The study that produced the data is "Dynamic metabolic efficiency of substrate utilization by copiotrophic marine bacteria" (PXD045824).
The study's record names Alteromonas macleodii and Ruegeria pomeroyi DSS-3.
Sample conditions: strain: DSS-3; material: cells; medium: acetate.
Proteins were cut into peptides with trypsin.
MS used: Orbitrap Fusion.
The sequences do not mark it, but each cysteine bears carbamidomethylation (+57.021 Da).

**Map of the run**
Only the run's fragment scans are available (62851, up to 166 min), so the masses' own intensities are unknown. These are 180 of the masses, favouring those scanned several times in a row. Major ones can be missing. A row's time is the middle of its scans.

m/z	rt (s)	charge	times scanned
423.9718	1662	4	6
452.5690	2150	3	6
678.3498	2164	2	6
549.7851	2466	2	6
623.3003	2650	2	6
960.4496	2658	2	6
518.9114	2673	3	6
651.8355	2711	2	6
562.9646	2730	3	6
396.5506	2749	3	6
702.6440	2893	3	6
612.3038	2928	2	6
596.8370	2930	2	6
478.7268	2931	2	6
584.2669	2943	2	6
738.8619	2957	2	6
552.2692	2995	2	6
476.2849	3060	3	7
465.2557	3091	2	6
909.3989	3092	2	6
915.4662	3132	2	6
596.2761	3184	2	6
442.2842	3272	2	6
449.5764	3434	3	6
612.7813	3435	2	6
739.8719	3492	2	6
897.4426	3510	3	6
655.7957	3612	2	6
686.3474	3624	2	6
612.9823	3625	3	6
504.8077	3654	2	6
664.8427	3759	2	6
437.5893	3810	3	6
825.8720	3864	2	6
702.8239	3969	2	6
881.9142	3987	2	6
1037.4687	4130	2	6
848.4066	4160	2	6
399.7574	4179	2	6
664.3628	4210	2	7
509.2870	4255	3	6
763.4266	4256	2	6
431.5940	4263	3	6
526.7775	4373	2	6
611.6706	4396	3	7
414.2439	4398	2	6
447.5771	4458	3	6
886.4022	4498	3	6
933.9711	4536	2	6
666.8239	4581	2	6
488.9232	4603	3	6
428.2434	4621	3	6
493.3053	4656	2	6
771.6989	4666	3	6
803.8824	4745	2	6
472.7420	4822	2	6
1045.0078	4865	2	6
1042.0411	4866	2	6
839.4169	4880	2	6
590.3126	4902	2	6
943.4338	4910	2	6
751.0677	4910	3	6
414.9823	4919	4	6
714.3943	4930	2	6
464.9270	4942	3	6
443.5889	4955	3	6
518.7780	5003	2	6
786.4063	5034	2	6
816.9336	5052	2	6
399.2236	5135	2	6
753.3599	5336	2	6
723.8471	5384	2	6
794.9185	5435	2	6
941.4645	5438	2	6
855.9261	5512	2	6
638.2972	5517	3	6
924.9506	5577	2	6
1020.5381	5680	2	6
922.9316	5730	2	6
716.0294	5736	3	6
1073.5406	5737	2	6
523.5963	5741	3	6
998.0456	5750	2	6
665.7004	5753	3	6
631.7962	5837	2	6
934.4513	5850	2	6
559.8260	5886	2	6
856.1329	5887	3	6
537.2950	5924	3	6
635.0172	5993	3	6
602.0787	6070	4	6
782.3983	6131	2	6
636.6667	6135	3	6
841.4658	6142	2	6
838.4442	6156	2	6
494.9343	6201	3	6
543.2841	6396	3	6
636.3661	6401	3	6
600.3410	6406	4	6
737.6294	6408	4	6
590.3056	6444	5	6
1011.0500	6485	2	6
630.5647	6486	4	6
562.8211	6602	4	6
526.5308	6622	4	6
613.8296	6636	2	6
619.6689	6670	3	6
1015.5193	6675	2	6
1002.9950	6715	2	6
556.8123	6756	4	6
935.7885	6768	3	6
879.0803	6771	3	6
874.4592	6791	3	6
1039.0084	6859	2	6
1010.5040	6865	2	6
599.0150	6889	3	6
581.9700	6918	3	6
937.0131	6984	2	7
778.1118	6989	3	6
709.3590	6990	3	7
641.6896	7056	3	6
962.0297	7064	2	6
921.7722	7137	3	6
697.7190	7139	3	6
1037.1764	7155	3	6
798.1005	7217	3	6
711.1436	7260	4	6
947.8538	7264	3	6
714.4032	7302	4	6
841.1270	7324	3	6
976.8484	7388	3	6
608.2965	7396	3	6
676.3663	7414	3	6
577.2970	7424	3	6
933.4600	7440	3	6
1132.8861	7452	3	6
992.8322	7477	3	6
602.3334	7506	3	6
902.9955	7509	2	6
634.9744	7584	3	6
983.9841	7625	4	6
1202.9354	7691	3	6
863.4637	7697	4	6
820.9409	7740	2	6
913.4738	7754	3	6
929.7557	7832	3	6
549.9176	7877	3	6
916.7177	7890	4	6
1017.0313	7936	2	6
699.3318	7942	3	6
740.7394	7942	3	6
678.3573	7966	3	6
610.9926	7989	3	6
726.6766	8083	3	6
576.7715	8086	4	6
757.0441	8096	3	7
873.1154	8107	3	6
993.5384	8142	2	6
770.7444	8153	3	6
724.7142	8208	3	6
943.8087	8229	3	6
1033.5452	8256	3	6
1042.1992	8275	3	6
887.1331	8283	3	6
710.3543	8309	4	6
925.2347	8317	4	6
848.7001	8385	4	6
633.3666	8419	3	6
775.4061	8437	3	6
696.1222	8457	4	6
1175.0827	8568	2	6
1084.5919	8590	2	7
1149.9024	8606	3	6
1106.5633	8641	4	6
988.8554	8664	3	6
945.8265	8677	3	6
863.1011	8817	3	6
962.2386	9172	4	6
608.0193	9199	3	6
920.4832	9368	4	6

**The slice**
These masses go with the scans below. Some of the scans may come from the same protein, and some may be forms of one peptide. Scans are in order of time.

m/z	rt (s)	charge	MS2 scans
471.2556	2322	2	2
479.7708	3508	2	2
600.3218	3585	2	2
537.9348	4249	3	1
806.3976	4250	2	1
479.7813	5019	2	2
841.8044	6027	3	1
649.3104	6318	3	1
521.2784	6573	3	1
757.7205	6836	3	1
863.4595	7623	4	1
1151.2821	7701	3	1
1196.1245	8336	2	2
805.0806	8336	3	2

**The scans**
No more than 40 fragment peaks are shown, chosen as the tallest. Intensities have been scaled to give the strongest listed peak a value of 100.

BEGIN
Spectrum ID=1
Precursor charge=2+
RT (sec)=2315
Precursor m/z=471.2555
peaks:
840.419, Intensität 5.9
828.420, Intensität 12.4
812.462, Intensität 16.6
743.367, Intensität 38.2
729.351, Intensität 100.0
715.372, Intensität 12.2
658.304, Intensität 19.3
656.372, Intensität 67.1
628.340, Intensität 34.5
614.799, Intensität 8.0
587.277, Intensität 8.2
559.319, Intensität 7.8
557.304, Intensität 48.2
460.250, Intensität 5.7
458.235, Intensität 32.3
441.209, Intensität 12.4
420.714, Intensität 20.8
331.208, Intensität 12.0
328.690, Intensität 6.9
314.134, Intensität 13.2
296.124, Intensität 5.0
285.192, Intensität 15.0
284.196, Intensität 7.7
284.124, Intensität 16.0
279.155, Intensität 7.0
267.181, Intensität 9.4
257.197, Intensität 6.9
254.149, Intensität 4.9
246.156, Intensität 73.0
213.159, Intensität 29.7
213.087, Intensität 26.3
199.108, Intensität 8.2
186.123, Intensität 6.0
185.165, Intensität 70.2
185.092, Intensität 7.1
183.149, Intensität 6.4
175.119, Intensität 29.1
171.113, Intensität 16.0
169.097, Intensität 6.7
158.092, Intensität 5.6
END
Rank 1: IVAAEPDAR (0.99)
Peaks accounted for: 729.351 y7 | 246.156 y2 | 185.165 a2 | 458.235 y4 | 213.159 b2 | 175.119 y1 | 213.087 int(PD) | 171.113 int(VA) | 284.124 int(PDA) | 441.209 y4-NH3 | 828.420 y8 | 587.277 y5 | 284.196 b3 | 185.092 int(PD-CO) | 158.092 y1-NH3
Likely co-fragmented peptide: TPDAPEGVR/2 at m/z 471.24, with 199.108 b2 | 314.134 b3 | 331.208 y3 | 460.250 y4 | 557.304 y5 | 628.340 y6 | 743.367 y7 | 840.419 y8

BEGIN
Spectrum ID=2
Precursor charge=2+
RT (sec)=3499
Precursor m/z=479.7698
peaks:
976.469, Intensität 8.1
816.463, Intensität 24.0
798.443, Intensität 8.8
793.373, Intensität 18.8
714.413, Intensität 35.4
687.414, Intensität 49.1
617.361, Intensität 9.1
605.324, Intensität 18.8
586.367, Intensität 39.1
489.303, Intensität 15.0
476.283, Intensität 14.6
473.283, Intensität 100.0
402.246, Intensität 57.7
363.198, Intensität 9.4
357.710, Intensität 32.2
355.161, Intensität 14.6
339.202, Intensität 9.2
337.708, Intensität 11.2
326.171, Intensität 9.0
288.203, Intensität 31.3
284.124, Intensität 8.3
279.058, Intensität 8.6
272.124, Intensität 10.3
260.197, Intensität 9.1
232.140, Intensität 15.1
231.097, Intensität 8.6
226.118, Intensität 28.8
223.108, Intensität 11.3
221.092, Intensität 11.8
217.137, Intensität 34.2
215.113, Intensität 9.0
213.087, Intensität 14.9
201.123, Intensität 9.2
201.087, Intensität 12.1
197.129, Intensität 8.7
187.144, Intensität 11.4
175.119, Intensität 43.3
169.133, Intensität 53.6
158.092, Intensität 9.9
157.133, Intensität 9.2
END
Rank 1: AAETLAGIGR (0.99)
Peaks accounted for: 473.283 y5 | 402.246 y4 | 687.414 y7 | 175.119 y1 | 586.367 y6 | 816.463 y8 | 232.140 y2 | 213.087 int(ET-H2O) | 355.161 b4-H2O | 201.087 int(AE) | 272.124 b3 | 158.092 y1-NH3 | 215.113 y2-NH3 | 798.443 y8-H2O | 231.097 int(ET)

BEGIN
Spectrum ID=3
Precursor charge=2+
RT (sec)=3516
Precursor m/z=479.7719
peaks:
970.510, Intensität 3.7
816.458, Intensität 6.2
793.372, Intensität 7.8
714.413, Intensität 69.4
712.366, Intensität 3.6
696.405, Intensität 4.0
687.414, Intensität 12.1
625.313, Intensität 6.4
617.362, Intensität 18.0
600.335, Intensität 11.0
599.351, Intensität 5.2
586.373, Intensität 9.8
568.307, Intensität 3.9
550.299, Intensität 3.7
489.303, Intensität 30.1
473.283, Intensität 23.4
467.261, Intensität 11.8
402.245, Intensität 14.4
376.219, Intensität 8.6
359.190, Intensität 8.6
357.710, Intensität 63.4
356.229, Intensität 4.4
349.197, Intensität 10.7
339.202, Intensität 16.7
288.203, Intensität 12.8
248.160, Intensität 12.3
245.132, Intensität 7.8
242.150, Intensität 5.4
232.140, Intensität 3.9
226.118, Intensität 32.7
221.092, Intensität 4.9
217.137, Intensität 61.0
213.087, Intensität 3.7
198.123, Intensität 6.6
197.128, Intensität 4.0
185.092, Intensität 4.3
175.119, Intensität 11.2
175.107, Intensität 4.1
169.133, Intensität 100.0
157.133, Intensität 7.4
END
The same precursor as scan 2 and at about the same time. Shared peaks include that scan's y1, y2, y4, y5, y6, y7 and y8.
Rank 1: AAETLAGIGR (0.90)
Peaks accounted for: 473.283 y5 | 402.245 y4 | 687.414 y7 | 175.119 y1 | 586.373 y6 | 816.458 y8 | 232.140 y2
Likely co-fragmented peptide: LMPQLQTK/2 at m/z 479.77, with 245.132 b2 | 248.160 y2 | 376.219 y3 | 489.303 y4 | 617.362 y5 | 714.413 y6

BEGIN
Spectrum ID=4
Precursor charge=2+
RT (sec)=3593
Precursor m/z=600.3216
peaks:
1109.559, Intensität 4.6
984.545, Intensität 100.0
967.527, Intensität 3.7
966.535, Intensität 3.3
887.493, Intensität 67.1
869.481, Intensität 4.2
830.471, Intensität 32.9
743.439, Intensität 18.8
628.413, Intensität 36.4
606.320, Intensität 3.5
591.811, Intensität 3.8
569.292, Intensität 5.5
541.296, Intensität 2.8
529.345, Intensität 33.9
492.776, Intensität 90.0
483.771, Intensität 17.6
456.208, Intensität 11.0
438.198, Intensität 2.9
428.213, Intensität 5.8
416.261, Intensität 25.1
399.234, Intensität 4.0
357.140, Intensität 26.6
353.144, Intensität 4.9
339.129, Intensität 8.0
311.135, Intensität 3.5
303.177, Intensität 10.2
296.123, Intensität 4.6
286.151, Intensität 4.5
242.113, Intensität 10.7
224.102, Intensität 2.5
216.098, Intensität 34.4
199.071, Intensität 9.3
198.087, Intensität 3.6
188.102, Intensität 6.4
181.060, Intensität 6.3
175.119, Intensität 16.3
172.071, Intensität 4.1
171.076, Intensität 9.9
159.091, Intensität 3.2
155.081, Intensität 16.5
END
Rank 1: TNPGSDVILQR (0.99)
Peaks accounted for: 984.545 y9 | 492.776 y9^2+ | 887.493 y8 | 628.413 y5 | 216.098 b2 | 529.345 y4 | 830.471 y7 | 357.140 int(PGSD) | 416.261 y3 | 743.439 y6 | 483.771 y9-H2O^2+ | 155.081 int(PG) | 175.119 y1 | 456.208 int(PGSDV) | 242.113 int(PGS) | 303.177 y2 | 199.071 b2-NH3 | 188.102 a2 | 569.292 int(PGSDVI) | 353.144 b4-NH3 | 296.123 b3-NH3 | 286.151 y2-NH3 | 869.481 y8-H2O | 399.234 y3-NH3 | 591.811 precursor-NH3^2+ | 967.527 y9-NH3 | 198.087 b2-H2O | 966.535 y9-H2O | 224.102 int(PGS-H2O)

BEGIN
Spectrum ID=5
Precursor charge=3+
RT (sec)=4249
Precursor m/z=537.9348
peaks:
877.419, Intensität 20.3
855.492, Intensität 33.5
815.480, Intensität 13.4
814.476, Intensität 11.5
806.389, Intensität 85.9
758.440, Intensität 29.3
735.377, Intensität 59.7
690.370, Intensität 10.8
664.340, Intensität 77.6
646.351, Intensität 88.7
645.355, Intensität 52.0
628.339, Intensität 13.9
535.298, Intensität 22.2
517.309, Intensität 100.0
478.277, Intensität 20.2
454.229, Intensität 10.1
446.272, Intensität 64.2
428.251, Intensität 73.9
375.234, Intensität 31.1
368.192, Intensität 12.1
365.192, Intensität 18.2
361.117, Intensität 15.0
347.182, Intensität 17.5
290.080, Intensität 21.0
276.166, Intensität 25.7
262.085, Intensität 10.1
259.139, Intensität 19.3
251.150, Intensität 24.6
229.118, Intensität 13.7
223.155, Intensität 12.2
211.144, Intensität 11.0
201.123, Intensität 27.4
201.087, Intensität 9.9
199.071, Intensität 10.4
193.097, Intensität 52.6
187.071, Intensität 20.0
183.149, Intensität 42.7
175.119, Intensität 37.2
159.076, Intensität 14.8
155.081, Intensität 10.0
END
Rank 1: HLNLGEAACEAAVTR (0.99)
Peaks accounted for: 517.309 y5 | 646.351 y6 | 806.389 y7 | 664.340 b6 | 446.272 y4 | 735.377 b7 | 175.119 y1 | 375.234 y3 | 201.123 int(VT) | 276.166 y2 | 251.150 b2 | 535.298 b5 | 290.080 int(CE) | 877.419 y8 | 478.277 b4 | 187.071 int(GE) | 259.139 y2-NH3 | 365.192 b3 | 347.182 b3-H2O | 361.117 int(ACE) | 159.076 int(GE-CO) | 628.339 y6-H2O | 223.155 a2 | 368.192 b7^2+ | 262.085 int(CE-CO) | 201.087 int(EA)

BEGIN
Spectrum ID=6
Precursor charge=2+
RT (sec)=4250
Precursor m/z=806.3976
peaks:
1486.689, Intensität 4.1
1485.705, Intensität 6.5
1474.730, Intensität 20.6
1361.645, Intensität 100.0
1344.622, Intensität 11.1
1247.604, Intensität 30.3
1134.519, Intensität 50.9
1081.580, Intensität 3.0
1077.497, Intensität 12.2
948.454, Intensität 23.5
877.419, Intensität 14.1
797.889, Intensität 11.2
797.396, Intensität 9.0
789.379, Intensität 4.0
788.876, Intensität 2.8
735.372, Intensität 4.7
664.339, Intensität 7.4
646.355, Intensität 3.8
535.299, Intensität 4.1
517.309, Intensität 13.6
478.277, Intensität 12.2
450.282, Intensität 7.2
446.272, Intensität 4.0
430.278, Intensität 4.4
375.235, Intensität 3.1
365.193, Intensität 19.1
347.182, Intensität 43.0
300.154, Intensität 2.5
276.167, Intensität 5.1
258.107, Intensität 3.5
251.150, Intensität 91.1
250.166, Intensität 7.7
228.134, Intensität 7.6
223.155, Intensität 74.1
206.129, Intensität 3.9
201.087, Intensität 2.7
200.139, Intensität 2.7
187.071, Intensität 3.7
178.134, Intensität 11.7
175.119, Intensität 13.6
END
Same neutral mass as scan 5, in a different charge state and at about the same time. The peaks in common include scan 5's b7, y1, y2, y3, y4, y5, y6 and y8.
Rank 1: HLNLGEAACEAAVTR (0.99)
Peaks accounted for: 1361.645 y13 | 251.150 b2 | 223.155 a2 | 1134.519 y11 | 347.182 b3-H2O | 1247.604 y12 | 948.454 y9 | 1474.730 y14 | 365.193 b3 | 877.419 y8 | 517.309 y5 | 175.119 y1 | 1077.497 y10 | 478.277 b4 | 797.889 precursor-NH3^2+ | 1344.622 y13-NH3 | 797.396 precursor-H2O^2+ | 228.134 int(LN) | 664.339 b6 | 450.282 a4 | 276.167 y2 | 735.372 b7 | 535.299 b5 | 446.272 y4 | 646.355 y6 | 187.071 int(GE) | 258.107 int(GEA) | 375.235 y3 | 200.139 int(LN-CO) | 201.087 int(EA) | 300.154 int(LGE)

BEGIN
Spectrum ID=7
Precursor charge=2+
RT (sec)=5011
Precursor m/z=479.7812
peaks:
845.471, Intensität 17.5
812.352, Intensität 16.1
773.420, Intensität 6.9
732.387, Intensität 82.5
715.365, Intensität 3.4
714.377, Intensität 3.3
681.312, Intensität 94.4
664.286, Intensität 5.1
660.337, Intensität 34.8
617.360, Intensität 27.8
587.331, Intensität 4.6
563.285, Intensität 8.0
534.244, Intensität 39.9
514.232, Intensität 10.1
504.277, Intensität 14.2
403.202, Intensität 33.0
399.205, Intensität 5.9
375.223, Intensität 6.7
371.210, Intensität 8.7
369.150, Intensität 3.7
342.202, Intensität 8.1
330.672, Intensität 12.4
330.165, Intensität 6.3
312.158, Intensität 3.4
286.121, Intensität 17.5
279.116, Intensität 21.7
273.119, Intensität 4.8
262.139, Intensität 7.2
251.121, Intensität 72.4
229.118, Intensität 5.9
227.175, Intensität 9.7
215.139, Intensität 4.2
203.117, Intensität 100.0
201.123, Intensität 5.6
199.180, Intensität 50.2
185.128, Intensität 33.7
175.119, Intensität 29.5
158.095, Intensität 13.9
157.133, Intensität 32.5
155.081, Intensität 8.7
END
Rank 1: IIDLTLDR (0.99)
Peaks accounted for: 732.387 y6 | 199.180 a2 | 175.119 y1 | 617.360 y5 | 845.471 y7 | 504.277 y4 | 227.175 b2 | 342.202 b3 | 330.165 int(DLT) | 273.119 y2-NH3 | 715.365 y6-NH3 | 714.377 y6-H2O
Likely co-fragmented peptide: FMFMGNGR/2 at m/z 480.21, with 279.116 b2 | 403.202 y4 | 534.244 y5 | 681.312 y6 | 812.352 y7

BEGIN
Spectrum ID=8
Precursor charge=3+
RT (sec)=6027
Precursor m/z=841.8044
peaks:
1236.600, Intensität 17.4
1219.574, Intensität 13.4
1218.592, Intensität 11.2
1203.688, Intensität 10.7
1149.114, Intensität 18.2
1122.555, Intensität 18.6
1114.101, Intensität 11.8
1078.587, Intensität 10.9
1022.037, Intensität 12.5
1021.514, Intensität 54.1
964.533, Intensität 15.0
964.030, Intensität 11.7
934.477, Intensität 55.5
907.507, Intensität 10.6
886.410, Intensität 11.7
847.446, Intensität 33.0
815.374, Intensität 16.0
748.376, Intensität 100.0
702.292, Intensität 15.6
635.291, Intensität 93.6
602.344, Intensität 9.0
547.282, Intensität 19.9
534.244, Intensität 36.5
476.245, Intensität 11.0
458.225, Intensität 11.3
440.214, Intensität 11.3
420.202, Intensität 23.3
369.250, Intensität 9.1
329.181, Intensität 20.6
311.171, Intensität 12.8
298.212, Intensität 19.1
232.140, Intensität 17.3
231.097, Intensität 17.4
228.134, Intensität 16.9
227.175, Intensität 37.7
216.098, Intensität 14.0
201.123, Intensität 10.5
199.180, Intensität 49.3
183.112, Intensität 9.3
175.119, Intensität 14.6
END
Rank 1: LLAALDNPQDRLPPVIHIAGTNGK (0.90)
Peaks accounted for: 199.180 a2 | 227.175 b2 | 547.282 y6 | 298.212 b3 | 1149.114 y22^2+ | 964.533 y18^2+ isotope | 964.030 y18^2+ | 440.214 int(LDNP) | 476.245 y5 | 1203.688 y12 | 369.250 b4 | 602.344 y12^2+

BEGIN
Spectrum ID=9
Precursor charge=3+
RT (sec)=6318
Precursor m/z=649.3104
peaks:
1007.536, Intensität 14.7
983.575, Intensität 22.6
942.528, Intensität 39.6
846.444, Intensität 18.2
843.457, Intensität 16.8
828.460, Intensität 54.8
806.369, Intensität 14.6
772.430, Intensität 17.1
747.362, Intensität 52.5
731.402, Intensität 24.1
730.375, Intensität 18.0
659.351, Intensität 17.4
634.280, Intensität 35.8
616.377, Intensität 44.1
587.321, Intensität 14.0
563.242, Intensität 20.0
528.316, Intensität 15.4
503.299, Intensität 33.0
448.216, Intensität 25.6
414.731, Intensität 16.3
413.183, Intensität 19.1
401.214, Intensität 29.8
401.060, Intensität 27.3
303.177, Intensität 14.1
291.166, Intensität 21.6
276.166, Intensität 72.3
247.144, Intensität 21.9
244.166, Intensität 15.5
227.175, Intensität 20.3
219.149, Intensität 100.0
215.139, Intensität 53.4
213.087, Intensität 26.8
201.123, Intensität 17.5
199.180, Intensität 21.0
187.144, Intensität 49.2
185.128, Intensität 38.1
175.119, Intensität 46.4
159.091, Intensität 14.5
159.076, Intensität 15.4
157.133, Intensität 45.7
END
Rank 1: unknown

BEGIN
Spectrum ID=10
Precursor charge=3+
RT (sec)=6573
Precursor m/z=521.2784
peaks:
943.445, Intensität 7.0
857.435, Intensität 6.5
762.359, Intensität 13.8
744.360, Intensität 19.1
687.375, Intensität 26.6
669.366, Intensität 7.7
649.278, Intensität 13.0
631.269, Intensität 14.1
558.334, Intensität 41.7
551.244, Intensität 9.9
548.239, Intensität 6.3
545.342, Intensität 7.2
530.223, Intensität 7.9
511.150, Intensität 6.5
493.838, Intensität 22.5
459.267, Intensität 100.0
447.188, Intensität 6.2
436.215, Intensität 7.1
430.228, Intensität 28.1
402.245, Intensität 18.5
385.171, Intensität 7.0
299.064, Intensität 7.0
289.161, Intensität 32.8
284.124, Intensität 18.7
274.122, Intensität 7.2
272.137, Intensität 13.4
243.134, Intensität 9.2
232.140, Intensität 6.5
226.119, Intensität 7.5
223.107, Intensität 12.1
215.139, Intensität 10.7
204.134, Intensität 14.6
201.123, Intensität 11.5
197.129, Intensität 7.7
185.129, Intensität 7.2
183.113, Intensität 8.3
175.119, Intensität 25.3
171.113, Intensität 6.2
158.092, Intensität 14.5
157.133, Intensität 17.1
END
Rank 1: TPADYTLLEVGLGGR (0.99)
Peaks accounted for: 459.267 y5 | 558.334 y6 | 289.161 y3 | 687.375 y7 | 175.119 y1 | 744.360 b7-H2O | 284.124 int(PAD) | 402.245 y4 | 158.092 y1-NH3 | 631.269 b6-H2O | 762.359 b7 | 272.137 y3-NH3 | 649.278 b6 | 215.139 int(TL) | 243.134 int(LE) | 530.223 b5-H2O | 669.366 y7-H2O | 197.129 int(TL-H2O) | 385.171 b4 | 232.140 y2 | 857.435 b8-H2O | 548.239 b5 | 447.188 int(PADY) | 171.113 a2

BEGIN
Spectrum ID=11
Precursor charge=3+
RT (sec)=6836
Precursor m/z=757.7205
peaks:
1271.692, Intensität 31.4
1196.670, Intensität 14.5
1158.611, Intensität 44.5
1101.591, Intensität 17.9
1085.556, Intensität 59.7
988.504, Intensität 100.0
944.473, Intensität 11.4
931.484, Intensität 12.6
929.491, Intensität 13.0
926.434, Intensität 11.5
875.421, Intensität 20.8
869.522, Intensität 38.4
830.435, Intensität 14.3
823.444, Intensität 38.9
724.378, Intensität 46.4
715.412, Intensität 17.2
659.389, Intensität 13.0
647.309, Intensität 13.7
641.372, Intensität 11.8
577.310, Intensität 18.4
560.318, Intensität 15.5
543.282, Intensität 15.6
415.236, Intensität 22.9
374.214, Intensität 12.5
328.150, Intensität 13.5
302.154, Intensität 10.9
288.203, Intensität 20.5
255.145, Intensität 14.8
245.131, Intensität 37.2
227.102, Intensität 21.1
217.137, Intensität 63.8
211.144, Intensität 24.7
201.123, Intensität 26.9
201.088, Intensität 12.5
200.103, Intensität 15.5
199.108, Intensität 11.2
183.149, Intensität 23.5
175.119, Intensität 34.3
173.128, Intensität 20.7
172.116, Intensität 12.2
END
Rank 1: unknown
Seems to contain ions of: AAGAEFLHEPQANIVFASFPR/3 at m/z 758.05, with 175.119 y1 | 200.103 b3 | 577.310 y5 | 724.378 y6 | 823.444 y7 | 926.434 b9

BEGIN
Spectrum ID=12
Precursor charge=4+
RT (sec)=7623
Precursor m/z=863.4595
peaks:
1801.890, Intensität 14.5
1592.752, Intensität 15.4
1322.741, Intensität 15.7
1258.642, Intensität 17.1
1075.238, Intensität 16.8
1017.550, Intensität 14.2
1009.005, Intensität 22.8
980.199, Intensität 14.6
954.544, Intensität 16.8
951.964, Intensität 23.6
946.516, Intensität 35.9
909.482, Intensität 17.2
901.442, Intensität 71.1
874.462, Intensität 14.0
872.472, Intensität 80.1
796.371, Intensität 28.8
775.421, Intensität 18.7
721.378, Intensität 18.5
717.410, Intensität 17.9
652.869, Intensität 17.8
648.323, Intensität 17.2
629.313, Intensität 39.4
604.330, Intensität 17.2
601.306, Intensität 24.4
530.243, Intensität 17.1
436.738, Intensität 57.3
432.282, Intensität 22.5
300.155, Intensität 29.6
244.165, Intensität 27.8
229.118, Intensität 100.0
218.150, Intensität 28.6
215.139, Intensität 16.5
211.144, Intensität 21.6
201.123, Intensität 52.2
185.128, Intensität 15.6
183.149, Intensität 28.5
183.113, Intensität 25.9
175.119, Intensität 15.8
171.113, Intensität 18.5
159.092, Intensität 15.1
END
Rank 1: LDATNVIARPALSIITPISMDHEQFLGDTLAK (0.90)
Peaks accounted for: 229.118 b2 | 901.442 y16^2+ | 201.123 a2 | 946.516 y26^3+ | 300.155 b3 | 796.371 y14^2+ | 218.150 y2 | 183.149 int(PI-CO) | 951.964 y17^2+ | 432.282 y4 | 211.144 int(PI) | 171.113 int(LG) | 717.410 y7 | 652.869 b13-H2O^2+ | 604.330 y6 | 1258.642 y11 | 954.544 b9 | 215.139 int(IT) | 1322.741 b13 | 185.128 int(IA) | 1801.890 y16 | 1017.550 y28^3+

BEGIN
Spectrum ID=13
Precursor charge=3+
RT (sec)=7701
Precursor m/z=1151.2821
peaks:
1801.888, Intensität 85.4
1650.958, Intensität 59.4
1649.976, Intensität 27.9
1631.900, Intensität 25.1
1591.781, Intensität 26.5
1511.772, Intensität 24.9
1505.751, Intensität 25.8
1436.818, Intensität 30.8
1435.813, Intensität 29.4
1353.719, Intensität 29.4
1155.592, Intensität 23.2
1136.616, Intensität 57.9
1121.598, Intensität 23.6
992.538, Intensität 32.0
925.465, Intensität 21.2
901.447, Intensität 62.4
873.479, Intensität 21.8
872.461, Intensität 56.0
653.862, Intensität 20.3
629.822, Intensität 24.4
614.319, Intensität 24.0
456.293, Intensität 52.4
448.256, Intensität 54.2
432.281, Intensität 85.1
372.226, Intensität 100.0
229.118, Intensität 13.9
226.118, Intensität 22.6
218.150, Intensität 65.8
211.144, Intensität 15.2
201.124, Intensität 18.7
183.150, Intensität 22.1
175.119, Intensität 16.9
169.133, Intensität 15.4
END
Rank 1: LDATNVIARPALSIITPISMDHEQFLGDTLAK as its M+1 isotope (0.90)
Peaks accounted for: 1801.888 y16 | 432.281 y4 | 218.150 y2 | 901.447 y16^2+ | 992.538 y9 | 1436.818 b14 isotope | 1435.813 b14 | 1353.719 y25-H2O^2+ | 1649.976 b16 | 629.822 y11^2+ | 614.319 b6 | 1121.598 y10 | 183.150 int(PI-CO) | 201.124 a2 | 211.144 int(PI) | 229.118 b2

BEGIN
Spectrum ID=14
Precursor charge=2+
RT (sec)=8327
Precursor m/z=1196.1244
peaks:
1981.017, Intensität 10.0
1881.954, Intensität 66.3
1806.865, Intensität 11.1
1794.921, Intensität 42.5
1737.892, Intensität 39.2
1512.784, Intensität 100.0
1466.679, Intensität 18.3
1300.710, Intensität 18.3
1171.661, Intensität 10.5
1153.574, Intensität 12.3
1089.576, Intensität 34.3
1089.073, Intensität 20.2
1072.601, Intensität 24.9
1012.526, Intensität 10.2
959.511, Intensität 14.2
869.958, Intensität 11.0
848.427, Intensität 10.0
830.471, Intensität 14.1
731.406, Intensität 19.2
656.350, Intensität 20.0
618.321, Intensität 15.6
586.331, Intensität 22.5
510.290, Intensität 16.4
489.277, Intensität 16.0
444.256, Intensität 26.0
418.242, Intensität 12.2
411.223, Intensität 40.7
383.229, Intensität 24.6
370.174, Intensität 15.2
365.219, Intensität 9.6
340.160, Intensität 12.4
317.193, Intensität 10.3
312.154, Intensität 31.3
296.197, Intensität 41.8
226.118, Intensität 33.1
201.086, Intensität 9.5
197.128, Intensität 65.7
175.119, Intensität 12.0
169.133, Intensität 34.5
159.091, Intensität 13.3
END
Rank 1: DVPVVSGPQPDEVLEVIEATAAR (0.99)
Peaks accounted for: 1512.784 y14 | 1881.954 y18 | 197.128 int(VP) | 1794.921 y17 | 296.197 int(VPV) | 411.223 b4 | 1737.892 y16 | 169.133 int(VP-CO) | 1089.576 y21^2+ isotope | 226.118 int(PQ) | 312.154 b3 | 1072.601 y10 | 383.229 a4 | 586.331 y11^2+ | 1089.073 y21^2+ | 731.406 y7 | 1300.710 y12 | 510.290 b5 | 489.277 y5 | 618.321 y6 | 370.174 int(SGPQ) | 959.511 y9 | 830.471 y8 | 418.242 y4 | 175.119 y1 | 1171.661 y11 | 317.193 y3 | 1981.017 y19 | 201.086 int(EA)

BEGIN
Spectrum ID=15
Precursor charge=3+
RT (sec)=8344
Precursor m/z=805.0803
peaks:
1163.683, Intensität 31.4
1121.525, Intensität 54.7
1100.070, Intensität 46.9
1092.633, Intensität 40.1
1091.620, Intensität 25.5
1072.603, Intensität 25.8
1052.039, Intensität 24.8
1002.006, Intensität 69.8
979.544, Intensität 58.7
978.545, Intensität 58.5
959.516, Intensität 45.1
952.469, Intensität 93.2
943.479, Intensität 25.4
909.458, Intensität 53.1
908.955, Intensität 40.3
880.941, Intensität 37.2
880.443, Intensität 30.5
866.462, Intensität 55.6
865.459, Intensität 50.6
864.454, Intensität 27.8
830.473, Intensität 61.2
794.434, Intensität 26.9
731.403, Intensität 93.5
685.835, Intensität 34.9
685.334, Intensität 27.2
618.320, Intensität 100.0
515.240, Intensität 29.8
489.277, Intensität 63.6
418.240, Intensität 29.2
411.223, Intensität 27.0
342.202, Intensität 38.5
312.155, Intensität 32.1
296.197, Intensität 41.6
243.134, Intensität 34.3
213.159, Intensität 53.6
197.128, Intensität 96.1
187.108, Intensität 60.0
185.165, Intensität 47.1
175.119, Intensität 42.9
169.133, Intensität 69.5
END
Compared with scan 14, the neutral mass is about 21.98 Da heavier. The peaks in common include scan 14's y1, y4, y5, y6, y7, y8, y9 and y10. Shifted by that mass, divided by the ion's charge: that scan's y21^2+ to 1100.070.
Rank 1: DVPVVSGPQPDEVLEVIEATAAR and a sodium ion in place of a proton (+21.982 Da), position not fixed by the fragments (0.90)
Peaks accounted for: 618.320 y6 | 197.128 int(VP) | 731.403 y7 | 952.469 y18^2+ | 1002.006 y19^2+ | 169.133 int(VP-CO) | 489.277 y5 | 830.473 y8 | 187.108 a2 | 213.159 int(VL) | 909.458 y17^2+ isotope | 185.165 int(VL-CO) | 1100.070 y21^2+ | 959.516 y9 | 175.119 y1 | 296.197 int(VPV) | 908.955 y17^2+ | 342.202 int(EVL) | 880.941 y16^2+ isotope | 243.134 int(LE) | 312.155 b3 | 880.443 y16^2+ | 418.240 y4 | 411.223 b4 | 1072.603 y10

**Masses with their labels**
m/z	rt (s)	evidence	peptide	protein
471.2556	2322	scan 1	IVAAEPDAR	folC
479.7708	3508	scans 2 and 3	AAETLAGIGR	Mycothiol-dependent maleylpyruvate isomerase metal-binding domain-containing protein (Q5LVW4)
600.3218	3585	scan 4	TNPGSDVILQR	folC
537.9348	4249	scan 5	HLNLGEAACEAAVTR	folC
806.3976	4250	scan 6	HLNLGEAACEAAVTR	folC
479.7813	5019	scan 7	IIDLTLDR	folC
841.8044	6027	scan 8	LLAALDNPQDRLPPVIHIAGTNGK	folC
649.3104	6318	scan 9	no label	-
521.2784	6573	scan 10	TPADYTLLEVGLGGR	folC
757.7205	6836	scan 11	no label	-
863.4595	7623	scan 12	LDATNVIARPALSIITPISMDHEQFLGDTLAK	folC
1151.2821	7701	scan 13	LDATNVIARPALSIITPISMDHEQFLGDTLAK as its M+1 isotope	folC
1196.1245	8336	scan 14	DVPVVSGPQPDEVLEVIEATAAR	folC
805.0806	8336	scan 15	DVPVVSGPQPDEVLEVIEATAAR with a sodium ion in place of a proton (+21.982 Da); the site is not settled	folC

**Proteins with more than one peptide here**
- Scans 1, 4, 5, 6, 7, 8, 10, 12, 13, 14 and 15: 8 peptides of Dihydrofolate synthase/folylpolyglutamate synthase (folC, Q5LLV3). These scans cover residues 2-12, 20-27, 31-54, 132-178, 190-212, 267-281 and 398-406 of its 424 residues.